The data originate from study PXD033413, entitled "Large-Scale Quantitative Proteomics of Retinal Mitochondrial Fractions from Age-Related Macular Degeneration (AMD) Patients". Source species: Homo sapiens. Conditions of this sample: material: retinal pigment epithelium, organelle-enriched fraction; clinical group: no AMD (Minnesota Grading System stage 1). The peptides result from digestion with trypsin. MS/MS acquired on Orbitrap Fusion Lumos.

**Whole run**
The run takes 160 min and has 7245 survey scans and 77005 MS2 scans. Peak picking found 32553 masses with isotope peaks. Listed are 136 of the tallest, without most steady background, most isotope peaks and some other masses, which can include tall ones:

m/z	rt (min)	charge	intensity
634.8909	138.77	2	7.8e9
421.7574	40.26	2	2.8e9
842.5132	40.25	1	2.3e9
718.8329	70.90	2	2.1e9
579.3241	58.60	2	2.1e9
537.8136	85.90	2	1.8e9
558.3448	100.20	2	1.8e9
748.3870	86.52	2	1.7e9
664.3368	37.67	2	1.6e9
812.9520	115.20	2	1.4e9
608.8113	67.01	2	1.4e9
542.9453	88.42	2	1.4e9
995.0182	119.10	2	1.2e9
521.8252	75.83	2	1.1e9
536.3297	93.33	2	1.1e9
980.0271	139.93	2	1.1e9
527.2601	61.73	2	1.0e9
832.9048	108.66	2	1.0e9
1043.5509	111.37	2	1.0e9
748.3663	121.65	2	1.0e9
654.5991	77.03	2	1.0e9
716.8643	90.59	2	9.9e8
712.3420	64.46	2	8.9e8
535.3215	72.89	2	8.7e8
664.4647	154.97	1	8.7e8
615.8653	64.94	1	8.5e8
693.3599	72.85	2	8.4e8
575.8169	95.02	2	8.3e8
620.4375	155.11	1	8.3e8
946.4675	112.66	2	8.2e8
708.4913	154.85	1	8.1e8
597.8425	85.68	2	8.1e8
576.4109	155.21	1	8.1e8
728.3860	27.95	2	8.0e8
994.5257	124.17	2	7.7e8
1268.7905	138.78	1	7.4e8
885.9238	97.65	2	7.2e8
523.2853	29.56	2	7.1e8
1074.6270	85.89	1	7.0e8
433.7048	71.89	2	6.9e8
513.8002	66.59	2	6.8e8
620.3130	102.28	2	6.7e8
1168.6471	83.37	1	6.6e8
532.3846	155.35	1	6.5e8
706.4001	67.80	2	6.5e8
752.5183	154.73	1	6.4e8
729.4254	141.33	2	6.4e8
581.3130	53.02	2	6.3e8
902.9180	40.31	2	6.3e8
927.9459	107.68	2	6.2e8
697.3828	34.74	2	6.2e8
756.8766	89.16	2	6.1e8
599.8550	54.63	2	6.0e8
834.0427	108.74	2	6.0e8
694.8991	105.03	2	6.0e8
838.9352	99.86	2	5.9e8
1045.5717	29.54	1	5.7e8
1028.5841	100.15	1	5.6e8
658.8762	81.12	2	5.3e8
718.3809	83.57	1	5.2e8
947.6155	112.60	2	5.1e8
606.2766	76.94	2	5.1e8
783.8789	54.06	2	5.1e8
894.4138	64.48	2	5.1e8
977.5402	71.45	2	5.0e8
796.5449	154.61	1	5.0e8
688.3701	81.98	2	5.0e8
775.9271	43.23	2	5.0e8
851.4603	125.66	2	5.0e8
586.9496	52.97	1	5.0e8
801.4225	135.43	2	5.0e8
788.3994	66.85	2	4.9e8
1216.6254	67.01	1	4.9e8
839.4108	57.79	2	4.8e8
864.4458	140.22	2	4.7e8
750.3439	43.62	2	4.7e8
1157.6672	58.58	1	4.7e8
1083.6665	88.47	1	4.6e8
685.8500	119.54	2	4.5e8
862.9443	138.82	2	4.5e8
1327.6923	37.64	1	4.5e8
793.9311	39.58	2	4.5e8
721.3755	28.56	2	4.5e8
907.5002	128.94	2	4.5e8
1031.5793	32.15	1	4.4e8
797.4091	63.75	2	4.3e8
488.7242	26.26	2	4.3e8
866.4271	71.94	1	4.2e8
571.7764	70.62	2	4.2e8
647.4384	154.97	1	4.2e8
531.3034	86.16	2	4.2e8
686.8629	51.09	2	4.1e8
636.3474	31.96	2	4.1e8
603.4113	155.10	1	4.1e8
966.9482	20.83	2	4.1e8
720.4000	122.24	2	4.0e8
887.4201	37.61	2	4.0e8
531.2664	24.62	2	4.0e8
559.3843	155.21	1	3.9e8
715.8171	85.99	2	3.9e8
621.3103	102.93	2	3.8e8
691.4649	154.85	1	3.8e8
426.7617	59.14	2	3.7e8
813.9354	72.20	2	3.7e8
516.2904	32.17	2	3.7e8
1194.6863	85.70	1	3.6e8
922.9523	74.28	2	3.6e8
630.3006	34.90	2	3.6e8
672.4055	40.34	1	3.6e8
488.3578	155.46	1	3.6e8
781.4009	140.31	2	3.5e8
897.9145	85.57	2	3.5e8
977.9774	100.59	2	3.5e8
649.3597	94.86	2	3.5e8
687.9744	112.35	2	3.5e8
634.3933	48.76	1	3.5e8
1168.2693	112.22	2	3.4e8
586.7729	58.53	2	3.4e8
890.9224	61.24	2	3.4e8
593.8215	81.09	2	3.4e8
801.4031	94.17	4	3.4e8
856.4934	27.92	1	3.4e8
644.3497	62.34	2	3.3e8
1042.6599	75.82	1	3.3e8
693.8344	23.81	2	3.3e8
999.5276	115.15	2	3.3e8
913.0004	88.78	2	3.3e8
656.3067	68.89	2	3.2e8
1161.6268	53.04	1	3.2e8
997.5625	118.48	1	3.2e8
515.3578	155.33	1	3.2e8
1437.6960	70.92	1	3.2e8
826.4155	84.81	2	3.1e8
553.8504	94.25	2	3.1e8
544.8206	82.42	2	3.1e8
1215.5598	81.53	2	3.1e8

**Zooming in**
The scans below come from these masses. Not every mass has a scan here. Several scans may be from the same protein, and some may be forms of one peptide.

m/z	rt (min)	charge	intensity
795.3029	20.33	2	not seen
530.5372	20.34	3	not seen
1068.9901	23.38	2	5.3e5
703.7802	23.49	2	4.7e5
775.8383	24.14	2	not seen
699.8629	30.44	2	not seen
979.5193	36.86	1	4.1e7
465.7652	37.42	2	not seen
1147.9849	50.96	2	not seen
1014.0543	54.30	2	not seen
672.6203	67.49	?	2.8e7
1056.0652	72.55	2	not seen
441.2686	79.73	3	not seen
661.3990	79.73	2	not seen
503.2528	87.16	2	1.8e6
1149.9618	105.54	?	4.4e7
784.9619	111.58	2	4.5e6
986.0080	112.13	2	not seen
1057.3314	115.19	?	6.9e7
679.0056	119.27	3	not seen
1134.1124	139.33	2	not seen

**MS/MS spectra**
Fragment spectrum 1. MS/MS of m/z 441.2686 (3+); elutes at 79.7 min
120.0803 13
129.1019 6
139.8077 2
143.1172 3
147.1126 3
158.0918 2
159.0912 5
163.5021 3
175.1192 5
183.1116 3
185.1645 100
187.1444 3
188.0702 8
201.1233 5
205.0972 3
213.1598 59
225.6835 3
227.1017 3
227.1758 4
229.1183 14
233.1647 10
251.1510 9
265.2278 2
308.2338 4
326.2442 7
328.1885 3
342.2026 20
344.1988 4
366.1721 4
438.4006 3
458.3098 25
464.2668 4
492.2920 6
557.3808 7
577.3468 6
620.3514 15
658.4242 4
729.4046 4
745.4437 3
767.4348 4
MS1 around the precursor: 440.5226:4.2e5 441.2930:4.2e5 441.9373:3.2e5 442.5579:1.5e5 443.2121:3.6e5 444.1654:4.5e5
Top hit: IHVNLSTVGILR
Reliability: 0.99
From: Retinal guanylyl cyclase 1 (GUCY2D, Q02846)
Fragment ions: 158.0918 y1-NH3, 175.1192 y1, 251.1510 b2, 458.3098 y4, 464.2668 b4, 557.3808 y5, 577.3468 b5, 658.4242 y6

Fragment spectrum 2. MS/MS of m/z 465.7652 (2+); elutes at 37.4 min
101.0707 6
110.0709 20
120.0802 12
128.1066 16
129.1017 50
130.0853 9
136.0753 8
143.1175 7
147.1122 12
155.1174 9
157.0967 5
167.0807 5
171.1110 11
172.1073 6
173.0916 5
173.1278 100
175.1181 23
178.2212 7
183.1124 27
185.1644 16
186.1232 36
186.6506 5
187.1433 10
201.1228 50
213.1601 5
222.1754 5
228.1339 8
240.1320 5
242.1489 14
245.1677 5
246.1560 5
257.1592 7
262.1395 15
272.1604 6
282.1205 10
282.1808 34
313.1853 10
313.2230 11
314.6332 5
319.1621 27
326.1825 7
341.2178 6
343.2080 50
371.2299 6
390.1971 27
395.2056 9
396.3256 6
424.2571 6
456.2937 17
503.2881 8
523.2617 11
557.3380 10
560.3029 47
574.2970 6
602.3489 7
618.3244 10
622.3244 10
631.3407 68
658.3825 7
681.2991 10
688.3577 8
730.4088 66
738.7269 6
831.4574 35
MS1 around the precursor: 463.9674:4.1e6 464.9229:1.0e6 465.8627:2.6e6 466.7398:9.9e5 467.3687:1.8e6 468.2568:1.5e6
Top hit: VTVAGLAGKD
Reliability: 0.99
From: Parkinson disease protein 7 (PARK7, Q99497)
Fragment ions: 143.1175 internal VA-CO, 171.1110 internal VA, 173.1278 a2, 183.1124 b2-H2O, 186.1232 internal GK, 201.1228 b2, 228.1339 internal VAG, 242.1489 internal AGL, 257.1592 internal AGK, 262.1395 y2, 272.1604 internal TVA, 282.1808 b3-H2O, 313.1853 internal AGLA, 319.1621 y3, 341.2178 internal VAGL, 371.2299 b4, 390.1971 y4, 503.2881 y5, 560.3029 y6, 631.3407 y7, 730.4088 y8, 831.4574 y9

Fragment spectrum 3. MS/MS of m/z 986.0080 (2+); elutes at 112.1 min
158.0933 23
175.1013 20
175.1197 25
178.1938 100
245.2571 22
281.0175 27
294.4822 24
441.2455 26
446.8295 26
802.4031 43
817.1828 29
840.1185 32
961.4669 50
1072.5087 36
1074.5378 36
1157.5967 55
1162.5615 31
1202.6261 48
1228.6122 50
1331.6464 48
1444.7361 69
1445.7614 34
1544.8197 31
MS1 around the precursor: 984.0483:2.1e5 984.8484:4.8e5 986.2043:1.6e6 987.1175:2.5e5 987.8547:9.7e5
Top hit: EAVQVLEQLTNNAVAESR
Reliability: 0.90
From: Intraflagellar transport protein 122 homolog (IFT122, Q9HBG6)
Fragment ions: 158.0933 y1-NH3, 175.1197 y1, 961.4669 y9, 1074.5378 y10, 1202.6261 y11, 1331.6464 y12, 1444.7361 y13

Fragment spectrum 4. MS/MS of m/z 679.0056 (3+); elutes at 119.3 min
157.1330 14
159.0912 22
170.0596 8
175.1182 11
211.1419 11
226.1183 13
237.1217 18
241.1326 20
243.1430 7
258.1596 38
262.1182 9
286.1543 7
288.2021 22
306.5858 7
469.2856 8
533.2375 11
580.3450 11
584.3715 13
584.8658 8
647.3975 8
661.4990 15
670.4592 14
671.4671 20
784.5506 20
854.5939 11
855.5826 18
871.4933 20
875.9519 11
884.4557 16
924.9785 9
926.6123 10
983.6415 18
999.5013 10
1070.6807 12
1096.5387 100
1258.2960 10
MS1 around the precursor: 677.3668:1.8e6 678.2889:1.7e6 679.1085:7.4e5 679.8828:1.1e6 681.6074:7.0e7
Top hit: WVTYFNKPDID[Dehydrated]AWELR
Reliability: 0.30
Other contenders: WVTYFNKPDIDAWE[Dehydrated]LR, 0.05; other, 0.65
The fragments leave the site open.
From: Cytochrome c oxidase subunit 5A, mitochondrial (COX5A, P20674), if the peptide is right
Fragment ions (best match): 159.0912 Imm-W, 175.1182 y1, 243.1430 internal NK, 258.1596 a2, 262.1182 internal FN, 286.1543 b2, 288.2021 y2, 884.4557 y7, 1096.5387 y9

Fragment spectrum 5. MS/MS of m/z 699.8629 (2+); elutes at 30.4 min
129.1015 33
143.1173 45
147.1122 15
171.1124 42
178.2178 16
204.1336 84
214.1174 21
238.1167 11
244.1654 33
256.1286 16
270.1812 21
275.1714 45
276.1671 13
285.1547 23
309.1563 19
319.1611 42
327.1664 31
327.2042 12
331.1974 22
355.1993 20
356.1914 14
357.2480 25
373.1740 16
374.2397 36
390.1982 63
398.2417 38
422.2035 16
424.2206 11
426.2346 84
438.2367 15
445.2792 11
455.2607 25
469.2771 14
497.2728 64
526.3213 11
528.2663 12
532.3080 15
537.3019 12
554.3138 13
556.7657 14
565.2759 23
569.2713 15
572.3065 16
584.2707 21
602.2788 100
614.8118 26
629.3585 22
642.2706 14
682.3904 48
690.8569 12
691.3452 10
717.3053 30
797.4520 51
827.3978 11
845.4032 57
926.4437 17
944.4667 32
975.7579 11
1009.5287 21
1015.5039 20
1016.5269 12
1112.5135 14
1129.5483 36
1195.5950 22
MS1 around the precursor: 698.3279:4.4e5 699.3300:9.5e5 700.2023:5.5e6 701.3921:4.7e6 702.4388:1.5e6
Top hit: GIVNAVKDPDAN[Deamidated]GK
Reliability: 0.99
From: NADH dehydrogenase [ubiquinone] 1 alpha subcomplex subunit 9, mitochondrial (NDUFA9, Q16795)
Fragment ions: 129.1015 y1-H2O, 143.1173 a2, 147.1122 y1, 171.1124 b2, 204.1336 y2, 214.1174 internal VN, 270.1812 b3, 285.1547 internal VNA, 319.1611 y3, 327.2042 internal IVN, 373.1740 y4-NH3, 390.1982 y4, 398.2417 internal IVNA, 438.2367 b5-NH3, 455.2607 b5, 537.3019 b6-NH3, 556.7657 y11-NH3^2+, 565.2759 y11^2+, 584.2707 y6-H2O, 602.2788 y6, 614.8118 y12^2+, 690.8569 precursor-H2O^2+, 691.3452 precursor-NH3^2+, 717.3053 y7, 797.4520 b8, 845.4032 y8, 944.4667 y9, 1009.5287 b10, 1015.5039 y10, 1112.5135 y11-NH3, 1129.5483 y11, 1195.5950 b12

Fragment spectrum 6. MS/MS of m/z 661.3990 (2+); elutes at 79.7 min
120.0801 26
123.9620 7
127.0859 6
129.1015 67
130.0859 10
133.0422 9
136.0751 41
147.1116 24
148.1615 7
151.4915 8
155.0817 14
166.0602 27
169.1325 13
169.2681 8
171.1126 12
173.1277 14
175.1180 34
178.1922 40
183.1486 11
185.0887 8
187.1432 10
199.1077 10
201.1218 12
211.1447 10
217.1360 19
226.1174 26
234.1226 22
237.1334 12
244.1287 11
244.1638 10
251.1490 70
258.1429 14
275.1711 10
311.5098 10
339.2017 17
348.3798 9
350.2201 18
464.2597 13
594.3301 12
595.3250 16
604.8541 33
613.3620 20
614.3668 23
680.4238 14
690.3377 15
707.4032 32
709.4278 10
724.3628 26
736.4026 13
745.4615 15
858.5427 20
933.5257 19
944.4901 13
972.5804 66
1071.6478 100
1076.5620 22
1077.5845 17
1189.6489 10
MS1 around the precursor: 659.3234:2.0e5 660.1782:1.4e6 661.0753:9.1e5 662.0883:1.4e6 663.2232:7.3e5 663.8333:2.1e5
Same neutral mass as scan 1, in a different charge state and at about the same time. Shared peaks include scan 1's b2, b4 and y1.
Top hit: IHVNLSTVGILR
Reliability: 0.99
From: Retinal guanylyl cyclase 1 (GUCY2D, Q02846)
Fragment ions: 175.1180 y1, 251.1490 b2, 258.1429 internal TVG, 350.2201 b3, 464.2597 b4, 604.8541 y11^2+, 745.4615 y7, 858.5427 y8, 972.5804 y9, 1071.6478 y10

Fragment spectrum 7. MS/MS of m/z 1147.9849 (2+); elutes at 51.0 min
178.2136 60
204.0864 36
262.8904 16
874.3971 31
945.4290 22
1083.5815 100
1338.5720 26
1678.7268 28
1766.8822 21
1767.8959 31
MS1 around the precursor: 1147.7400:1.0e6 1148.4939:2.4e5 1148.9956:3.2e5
Top hit: SDVSDIGSDNC[Carbamidomethyl]SLADEEQTPR
Reliability: 0.60
Other contenders: other, 0.40
From: Brefeldin A-inhibited guanine nucleotide-exchange protein 3 (ARFGEF3, Q5TH69), if the peptide is right
Fragment ions: 874.3971 y7, 945.4290 y8, 1678.7268 y15

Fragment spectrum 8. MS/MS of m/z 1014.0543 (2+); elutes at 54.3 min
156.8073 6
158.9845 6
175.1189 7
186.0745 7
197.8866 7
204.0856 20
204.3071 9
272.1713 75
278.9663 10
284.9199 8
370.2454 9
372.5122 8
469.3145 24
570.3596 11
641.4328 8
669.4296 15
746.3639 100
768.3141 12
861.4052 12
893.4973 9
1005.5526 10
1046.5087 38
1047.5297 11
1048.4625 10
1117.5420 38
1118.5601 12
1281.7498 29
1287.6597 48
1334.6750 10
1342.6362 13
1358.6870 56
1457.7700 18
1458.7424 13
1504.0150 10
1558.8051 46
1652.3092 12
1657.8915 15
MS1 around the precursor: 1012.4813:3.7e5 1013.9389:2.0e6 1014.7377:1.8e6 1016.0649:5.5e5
Top hit: AGIKVTVAGLAGKDPVQC[Carbamidomethyl]SR
Reliability: 0.99
From: Parkinson disease protein 7 (PARK7, Q99497)
Fragment ions: 175.1189 y1, 370.2454 b4, 469.3145 b5, 570.3596 b6, 641.4328 a7, 669.4296 b7, 746.3639 y6, 861.4052 y7, 893.4973 y17^2+, 1005.5526 precursor-NH3^2+, 1046.5087 y9, 1117.5420 y10, 1281.7498 b14, 1287.6597 y12, 1358.6870 y13, 1457.7700 y14, 1558.8051 y15, 1657.8915 y16

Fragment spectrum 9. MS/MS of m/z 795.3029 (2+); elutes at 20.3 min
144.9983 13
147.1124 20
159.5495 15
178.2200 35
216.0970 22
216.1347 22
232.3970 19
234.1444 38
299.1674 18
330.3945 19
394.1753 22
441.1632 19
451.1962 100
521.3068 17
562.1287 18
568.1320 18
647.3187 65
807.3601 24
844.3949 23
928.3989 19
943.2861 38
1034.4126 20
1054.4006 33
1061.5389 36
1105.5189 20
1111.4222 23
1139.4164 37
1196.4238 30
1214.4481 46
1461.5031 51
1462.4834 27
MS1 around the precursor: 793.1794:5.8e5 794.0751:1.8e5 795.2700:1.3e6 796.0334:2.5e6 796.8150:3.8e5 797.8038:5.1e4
Top hit: KSC[Carbamidomethyl]C[Carbamidomethyl]SC[Carbamidomethyl]C[Carbamidomethyl]PVGC[Carbamidomethyl]SK
Reliability: 0.99
From: Metallothionein-1F (MT1F, P04733)
Fragment ions: 147.1124 y1, 216.1347 b2, 234.1444 y2, 394.1753 y3, 451.1962 y4, 568.1320 internal C[Carbamidomethyl]C[Carbamidomethyl]SC[Carbamidomethyl], 647.3187 y6, 943.2861 b7, 1054.4006 y9, 1139.4164 b9, 1196.4238 b10, 1214.4481 y10, 1461.5031 y12

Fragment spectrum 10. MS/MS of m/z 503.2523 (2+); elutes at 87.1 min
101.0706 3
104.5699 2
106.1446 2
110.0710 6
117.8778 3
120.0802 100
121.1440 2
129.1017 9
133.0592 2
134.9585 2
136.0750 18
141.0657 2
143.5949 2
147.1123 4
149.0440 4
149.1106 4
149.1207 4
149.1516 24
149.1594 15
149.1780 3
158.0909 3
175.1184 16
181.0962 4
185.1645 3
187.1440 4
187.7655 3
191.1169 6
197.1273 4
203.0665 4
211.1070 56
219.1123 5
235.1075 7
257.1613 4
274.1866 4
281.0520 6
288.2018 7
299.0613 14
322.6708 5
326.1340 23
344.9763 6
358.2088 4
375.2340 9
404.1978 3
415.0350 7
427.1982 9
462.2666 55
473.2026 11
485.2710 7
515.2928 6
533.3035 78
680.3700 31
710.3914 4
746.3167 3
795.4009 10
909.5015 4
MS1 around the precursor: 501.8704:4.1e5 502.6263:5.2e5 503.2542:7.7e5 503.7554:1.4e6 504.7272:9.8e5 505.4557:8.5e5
Top hit: LN[Ammonia-loss]DFASTVR
Reliability: 0.75
Other contenders: other, 0.25
From: Cytochrome c oxidase subunit 5A, mitochondrial (COX5A, P20674), if the peptide is right
Fragment ions: 120.0802 Imm-F, 158.0909 y1-NH3, 175.1184 y1, 191.1169 internal FA-CO, 211.1070 b2, 219.1123 internal FA, 257.1613 y2-NH3, 274.1866 y2, 326.1340 b3, 358.2088 y3-NH3, 375.2340 y3, 462.2666 y4, 473.2026 b4, 515.2928 y5-H2O, 533.3035 y5, 680.3700 y6, 795.4009 y7

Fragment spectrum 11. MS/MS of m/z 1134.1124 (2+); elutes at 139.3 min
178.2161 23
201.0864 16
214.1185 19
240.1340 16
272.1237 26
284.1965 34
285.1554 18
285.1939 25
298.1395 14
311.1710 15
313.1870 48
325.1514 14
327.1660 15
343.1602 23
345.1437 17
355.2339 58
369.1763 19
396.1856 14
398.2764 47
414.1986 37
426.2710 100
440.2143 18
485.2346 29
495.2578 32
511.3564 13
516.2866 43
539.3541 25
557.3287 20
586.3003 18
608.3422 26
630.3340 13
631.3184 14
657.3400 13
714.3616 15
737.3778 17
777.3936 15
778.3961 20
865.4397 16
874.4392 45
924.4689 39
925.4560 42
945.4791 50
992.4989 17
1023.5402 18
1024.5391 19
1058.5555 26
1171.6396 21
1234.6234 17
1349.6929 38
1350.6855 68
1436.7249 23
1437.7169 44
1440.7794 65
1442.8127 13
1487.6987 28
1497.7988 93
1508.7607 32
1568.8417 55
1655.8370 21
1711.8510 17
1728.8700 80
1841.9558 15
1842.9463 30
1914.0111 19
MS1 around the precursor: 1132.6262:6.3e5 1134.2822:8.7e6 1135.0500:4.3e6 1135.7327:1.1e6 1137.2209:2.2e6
Top hit: GLIAAIC[Carbamidomethyl]AGPTALLAHEIGFGSK
Reliability: 0.99
From: Parkinson disease protein 7 (PARK7, Q99497)
Fragment ions: 284.1965 b3, 327.1660 internal AGPT, 355.2339 b4, 398.2764 a5, 426.2710 b5, 495.2578 y5, 511.3564 a6, 539.3541 b6, 608.3422 y6, 737.3778 y7, 874.4392 y8, 945.4791 y9, 1058.5555 y10, 1171.6396 y11, 1440.7794 y14, 1497.7988 y15, 1568.8417 y16, 1711.8510 y17-NH3, 1728.8700 y17, 1841.9558 y18, 1842.9463 y18 iso1

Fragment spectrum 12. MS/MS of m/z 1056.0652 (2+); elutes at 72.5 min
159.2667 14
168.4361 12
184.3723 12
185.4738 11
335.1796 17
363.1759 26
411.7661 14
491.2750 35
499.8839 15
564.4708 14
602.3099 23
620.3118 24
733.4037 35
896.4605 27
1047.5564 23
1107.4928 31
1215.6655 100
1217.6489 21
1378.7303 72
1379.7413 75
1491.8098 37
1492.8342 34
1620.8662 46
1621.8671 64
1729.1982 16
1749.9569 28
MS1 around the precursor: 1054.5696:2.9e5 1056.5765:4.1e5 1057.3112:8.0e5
Top hit: AGPHKEIYPYVIQELRPT
Reliability: 0.90
From: Cytochrome c oxidase subunit 5A, mitochondrial (COX5A, P20674)
Fragment ions: 335.1796 a4, 363.1759 b4, 491.2750 b5, 602.3099 b6-H2O, 620.3118 b6, 733.4037 b7, 896.4605 b8, 1047.5564 precursor-NH3^2+, 1215.6655 y10, 1378.7303 y11, 1379.7413 y11 iso1, 1491.8098 y12, 1620.8662 y13, 1621.8671 y13 iso1

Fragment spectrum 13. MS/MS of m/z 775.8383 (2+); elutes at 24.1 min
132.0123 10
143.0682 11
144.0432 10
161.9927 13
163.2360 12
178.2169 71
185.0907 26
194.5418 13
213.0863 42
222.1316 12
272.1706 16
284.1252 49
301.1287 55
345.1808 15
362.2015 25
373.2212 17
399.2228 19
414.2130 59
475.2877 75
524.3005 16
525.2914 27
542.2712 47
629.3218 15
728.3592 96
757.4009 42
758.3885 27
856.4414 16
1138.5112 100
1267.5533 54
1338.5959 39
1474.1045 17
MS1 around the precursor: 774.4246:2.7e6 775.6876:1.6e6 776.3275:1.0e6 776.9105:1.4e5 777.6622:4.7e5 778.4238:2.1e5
Top hit: DPAEGD[Dehydrated]GAQPEETPR
Reliability: 0.35
Other contenders: other, 0.65
From: Neutral alpha-glucosidase AB (GANAB, Q14697), if the peptide is right
Fragment ions: 185.0907 a2, 213.0863 b2, 272.1706 y2, 284.1252 b3, 373.2212 y3, 728.3592 y6, 1138.5112 y11, 1267.5533 y12, 1338.5959 y13

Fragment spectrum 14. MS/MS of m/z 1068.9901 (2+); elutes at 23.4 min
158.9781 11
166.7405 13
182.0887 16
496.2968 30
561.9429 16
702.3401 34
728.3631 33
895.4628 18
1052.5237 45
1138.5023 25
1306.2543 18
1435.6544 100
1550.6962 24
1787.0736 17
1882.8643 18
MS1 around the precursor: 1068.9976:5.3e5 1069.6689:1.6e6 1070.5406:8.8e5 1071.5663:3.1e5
Top hit: VSQGSKDPAEGD[Dehydrated]GAQPEETPR
Reliability: 0.35
Other contenders: other, 0.65
From: Neutral alpha-glucosidase AB (GANAB, Q14697), if the peptide is right
Fragment ions: 702.3401 b7, 728.3631 y6, 1138.5023 y11, 1435.6544 y14, 1550.6962 y15

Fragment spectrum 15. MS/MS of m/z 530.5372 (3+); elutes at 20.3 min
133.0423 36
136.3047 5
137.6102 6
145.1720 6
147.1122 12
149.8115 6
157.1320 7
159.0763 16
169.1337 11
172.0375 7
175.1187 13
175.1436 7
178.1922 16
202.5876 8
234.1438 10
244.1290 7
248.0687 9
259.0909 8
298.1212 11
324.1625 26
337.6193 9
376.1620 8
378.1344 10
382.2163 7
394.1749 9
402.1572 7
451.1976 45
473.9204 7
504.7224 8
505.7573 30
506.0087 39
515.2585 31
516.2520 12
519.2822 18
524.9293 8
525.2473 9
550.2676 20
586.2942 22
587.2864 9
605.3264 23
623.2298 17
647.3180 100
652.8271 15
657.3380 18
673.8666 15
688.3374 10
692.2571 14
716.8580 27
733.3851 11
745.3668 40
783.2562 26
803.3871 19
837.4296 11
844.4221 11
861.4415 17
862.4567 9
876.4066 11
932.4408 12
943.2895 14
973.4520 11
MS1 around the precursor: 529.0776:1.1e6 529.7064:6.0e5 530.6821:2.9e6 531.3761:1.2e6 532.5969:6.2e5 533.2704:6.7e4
The same neutral mass as scan 9, at another charge and at about the same time. The peaks in common include scan 9's b7, y1, y2, y3, y4 and y6.
Top hit: KSC[Carbamidomethyl]C[Carbamidomethyl]SC[Carbamidomethyl]C[Carbamidomethyl]PVGC[Carbamidomethyl]SK
Reliability: 0.99
From: Metallothionein-1F (MT1F, P04733)
Fragment ions: 133.0423 Imm-C(cam), 147.1122 y1, 234.1438 y2, 324.1625 y6^2+, 376.1620 b3, 394.1749 y3, 451.1976 y4, 550.2676 y5, 623.2298 b5, 647.3180 y6, 783.2562 b6, 943.2895 b7

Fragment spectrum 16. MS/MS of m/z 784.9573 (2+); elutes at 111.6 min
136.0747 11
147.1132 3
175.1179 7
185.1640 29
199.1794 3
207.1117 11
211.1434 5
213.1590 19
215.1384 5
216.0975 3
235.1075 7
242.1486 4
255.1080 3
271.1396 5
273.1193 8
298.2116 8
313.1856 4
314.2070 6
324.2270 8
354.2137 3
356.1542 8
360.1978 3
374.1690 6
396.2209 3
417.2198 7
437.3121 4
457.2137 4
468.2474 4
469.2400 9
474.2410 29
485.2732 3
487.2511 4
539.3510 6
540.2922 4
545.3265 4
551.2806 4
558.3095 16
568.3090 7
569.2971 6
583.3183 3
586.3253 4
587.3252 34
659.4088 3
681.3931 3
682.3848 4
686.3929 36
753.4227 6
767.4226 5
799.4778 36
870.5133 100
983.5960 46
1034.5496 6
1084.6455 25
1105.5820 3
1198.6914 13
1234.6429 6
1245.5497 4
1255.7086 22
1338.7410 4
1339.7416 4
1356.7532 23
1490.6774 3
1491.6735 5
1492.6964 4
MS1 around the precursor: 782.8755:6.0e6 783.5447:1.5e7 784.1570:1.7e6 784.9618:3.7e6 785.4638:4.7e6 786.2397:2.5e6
Top hit: VLTGNTIALVLGGGGAR
Reliability: 0.99
From: Patatin-like phospholipase domain-containing protein 6 (PNPLA6, Q8IY17)
Fragment ions: 175.1179 y1, 185.1640 a2, 213.1590 b2, 215.1384 internal LT, 216.0975 internal NT, 255.1080 internal TGN-H2O, 273.1193 internal TGN, 298.2116 internal IAL, 314.2070 b3, 360.1978 y4, 374.1690 internal TGNT, 417.2198 y5, 457.2137 y6-NH3, 468.2474 b5-NH3, 474.2410 y6, 485.2732 b5, 568.3090 b6-H2O, 569.2971 b6-NH3, 587.3252 y7, 681.3931 b7-H2O, 686.3929 y8, 799.4778 y9, 870.5133 y10, 983.5960 y11, 1084.6455 y12, 1198.6914 y13, 1255.7086 y14, 1338.7410 y15-H2O, 1339.7416 y15-NH3, 1356.7532 y15

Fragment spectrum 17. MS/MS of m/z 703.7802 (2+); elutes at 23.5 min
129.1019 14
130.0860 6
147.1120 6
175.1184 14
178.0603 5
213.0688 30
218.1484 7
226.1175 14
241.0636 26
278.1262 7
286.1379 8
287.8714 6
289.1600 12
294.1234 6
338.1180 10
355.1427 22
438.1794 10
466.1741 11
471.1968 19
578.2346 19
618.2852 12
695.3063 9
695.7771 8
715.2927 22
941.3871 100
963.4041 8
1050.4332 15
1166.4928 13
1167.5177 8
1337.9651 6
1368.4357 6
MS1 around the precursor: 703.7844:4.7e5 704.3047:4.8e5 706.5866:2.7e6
Top hit: C[Pyro-carbamidomethyl]PPQPEHC[Carbamidomethyl]EGGR
Reliability: 0.75
Other contenders: other, 0.25
From: Serine protease HTRA1 (HTRA1, Q92743), if the peptide is right
Fragment ions: 175.1184 y1, 213.0688 a2, 226.1175 internal PQ, 241.0636 b2, 289.1600 y3, 338.1180 b3, 438.1794 a4, 466.1741 b4, 471.1968 y8^2+, 578.2346 y5, 715.2927 y6, 941.3871 y8, 1166.4928 y10

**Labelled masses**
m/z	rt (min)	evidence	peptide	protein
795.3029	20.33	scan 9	KSC[Carbamidomethyl]C[Carbamidomethyl]SC[Carbamidomethyl]C[Carbamidomethyl]PVGC[Carbamidomethyl]SK	MT1F
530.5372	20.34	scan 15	KSC[Carbamidomethyl]C[Carbamidomethyl]SC[Carbamidomethyl]C[Carbamidomethyl]PVGC[Carbamidomethyl]SK	MT1F
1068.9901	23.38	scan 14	VSQGSKDPAEGD[Dehydrated]GAQPEETPR (only a guess)	GANAB, if the peptide is right
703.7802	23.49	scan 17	C[Pyro-carbamidomethyl]PPQPEHC[Carbamidomethyl]EGGR (uncertain)	HTRA1, if the peptide is right
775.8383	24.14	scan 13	DPAEGD[Dehydrated]GAQPEETPR (only a guess)	GANAB, if the peptide is right
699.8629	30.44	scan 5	GIVNAVKDPDAN[Deamidated]GK	NDUFA9
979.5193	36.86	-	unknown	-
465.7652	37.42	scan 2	VTVAGLAGKD	PARK7
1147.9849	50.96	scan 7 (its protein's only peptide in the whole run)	SDVSDIGSDNC[Carbamidomethyl]SLADEEQTPR (uncertain)	ARFGEF3, if the peptide is right (rests on one peptide)
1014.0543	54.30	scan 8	AGIKVTVAGLAGKDPVQC[Carbamidomethyl]SR	PARK7
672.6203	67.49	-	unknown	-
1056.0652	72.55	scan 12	AGPHKEIYPYVIQELRPT	COX5A
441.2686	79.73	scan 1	IHVNLSTVGILR	GUCY2D
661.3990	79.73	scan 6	IHVNLSTVGILR	GUCY2D
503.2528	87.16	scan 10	LN[Ammonia-loss]DFASTVR (uncertain)	COX5A, if the peptide is right
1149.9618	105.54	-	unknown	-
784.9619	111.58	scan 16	VLTGNTIALVLGGGGAR	PNPLA6
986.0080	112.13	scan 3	EAVQVLEQLTNNAVAESR	IFT122
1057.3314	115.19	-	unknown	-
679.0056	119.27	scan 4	WVTYFNKPDID[Dehydrated]AWELR (only a guess)	COX5A, if the peptide is right
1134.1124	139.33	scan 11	GLIAAIC[Carbamidomethyl]AGPTALLAHEIGFGSK	PARK7

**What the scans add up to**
- Scans 2, 8 and 11: 3 peptides of Parkinson disease protein 7 (PARK7, Q99497). These scans cover residues 29-48 and 100-122 of its 189 residues.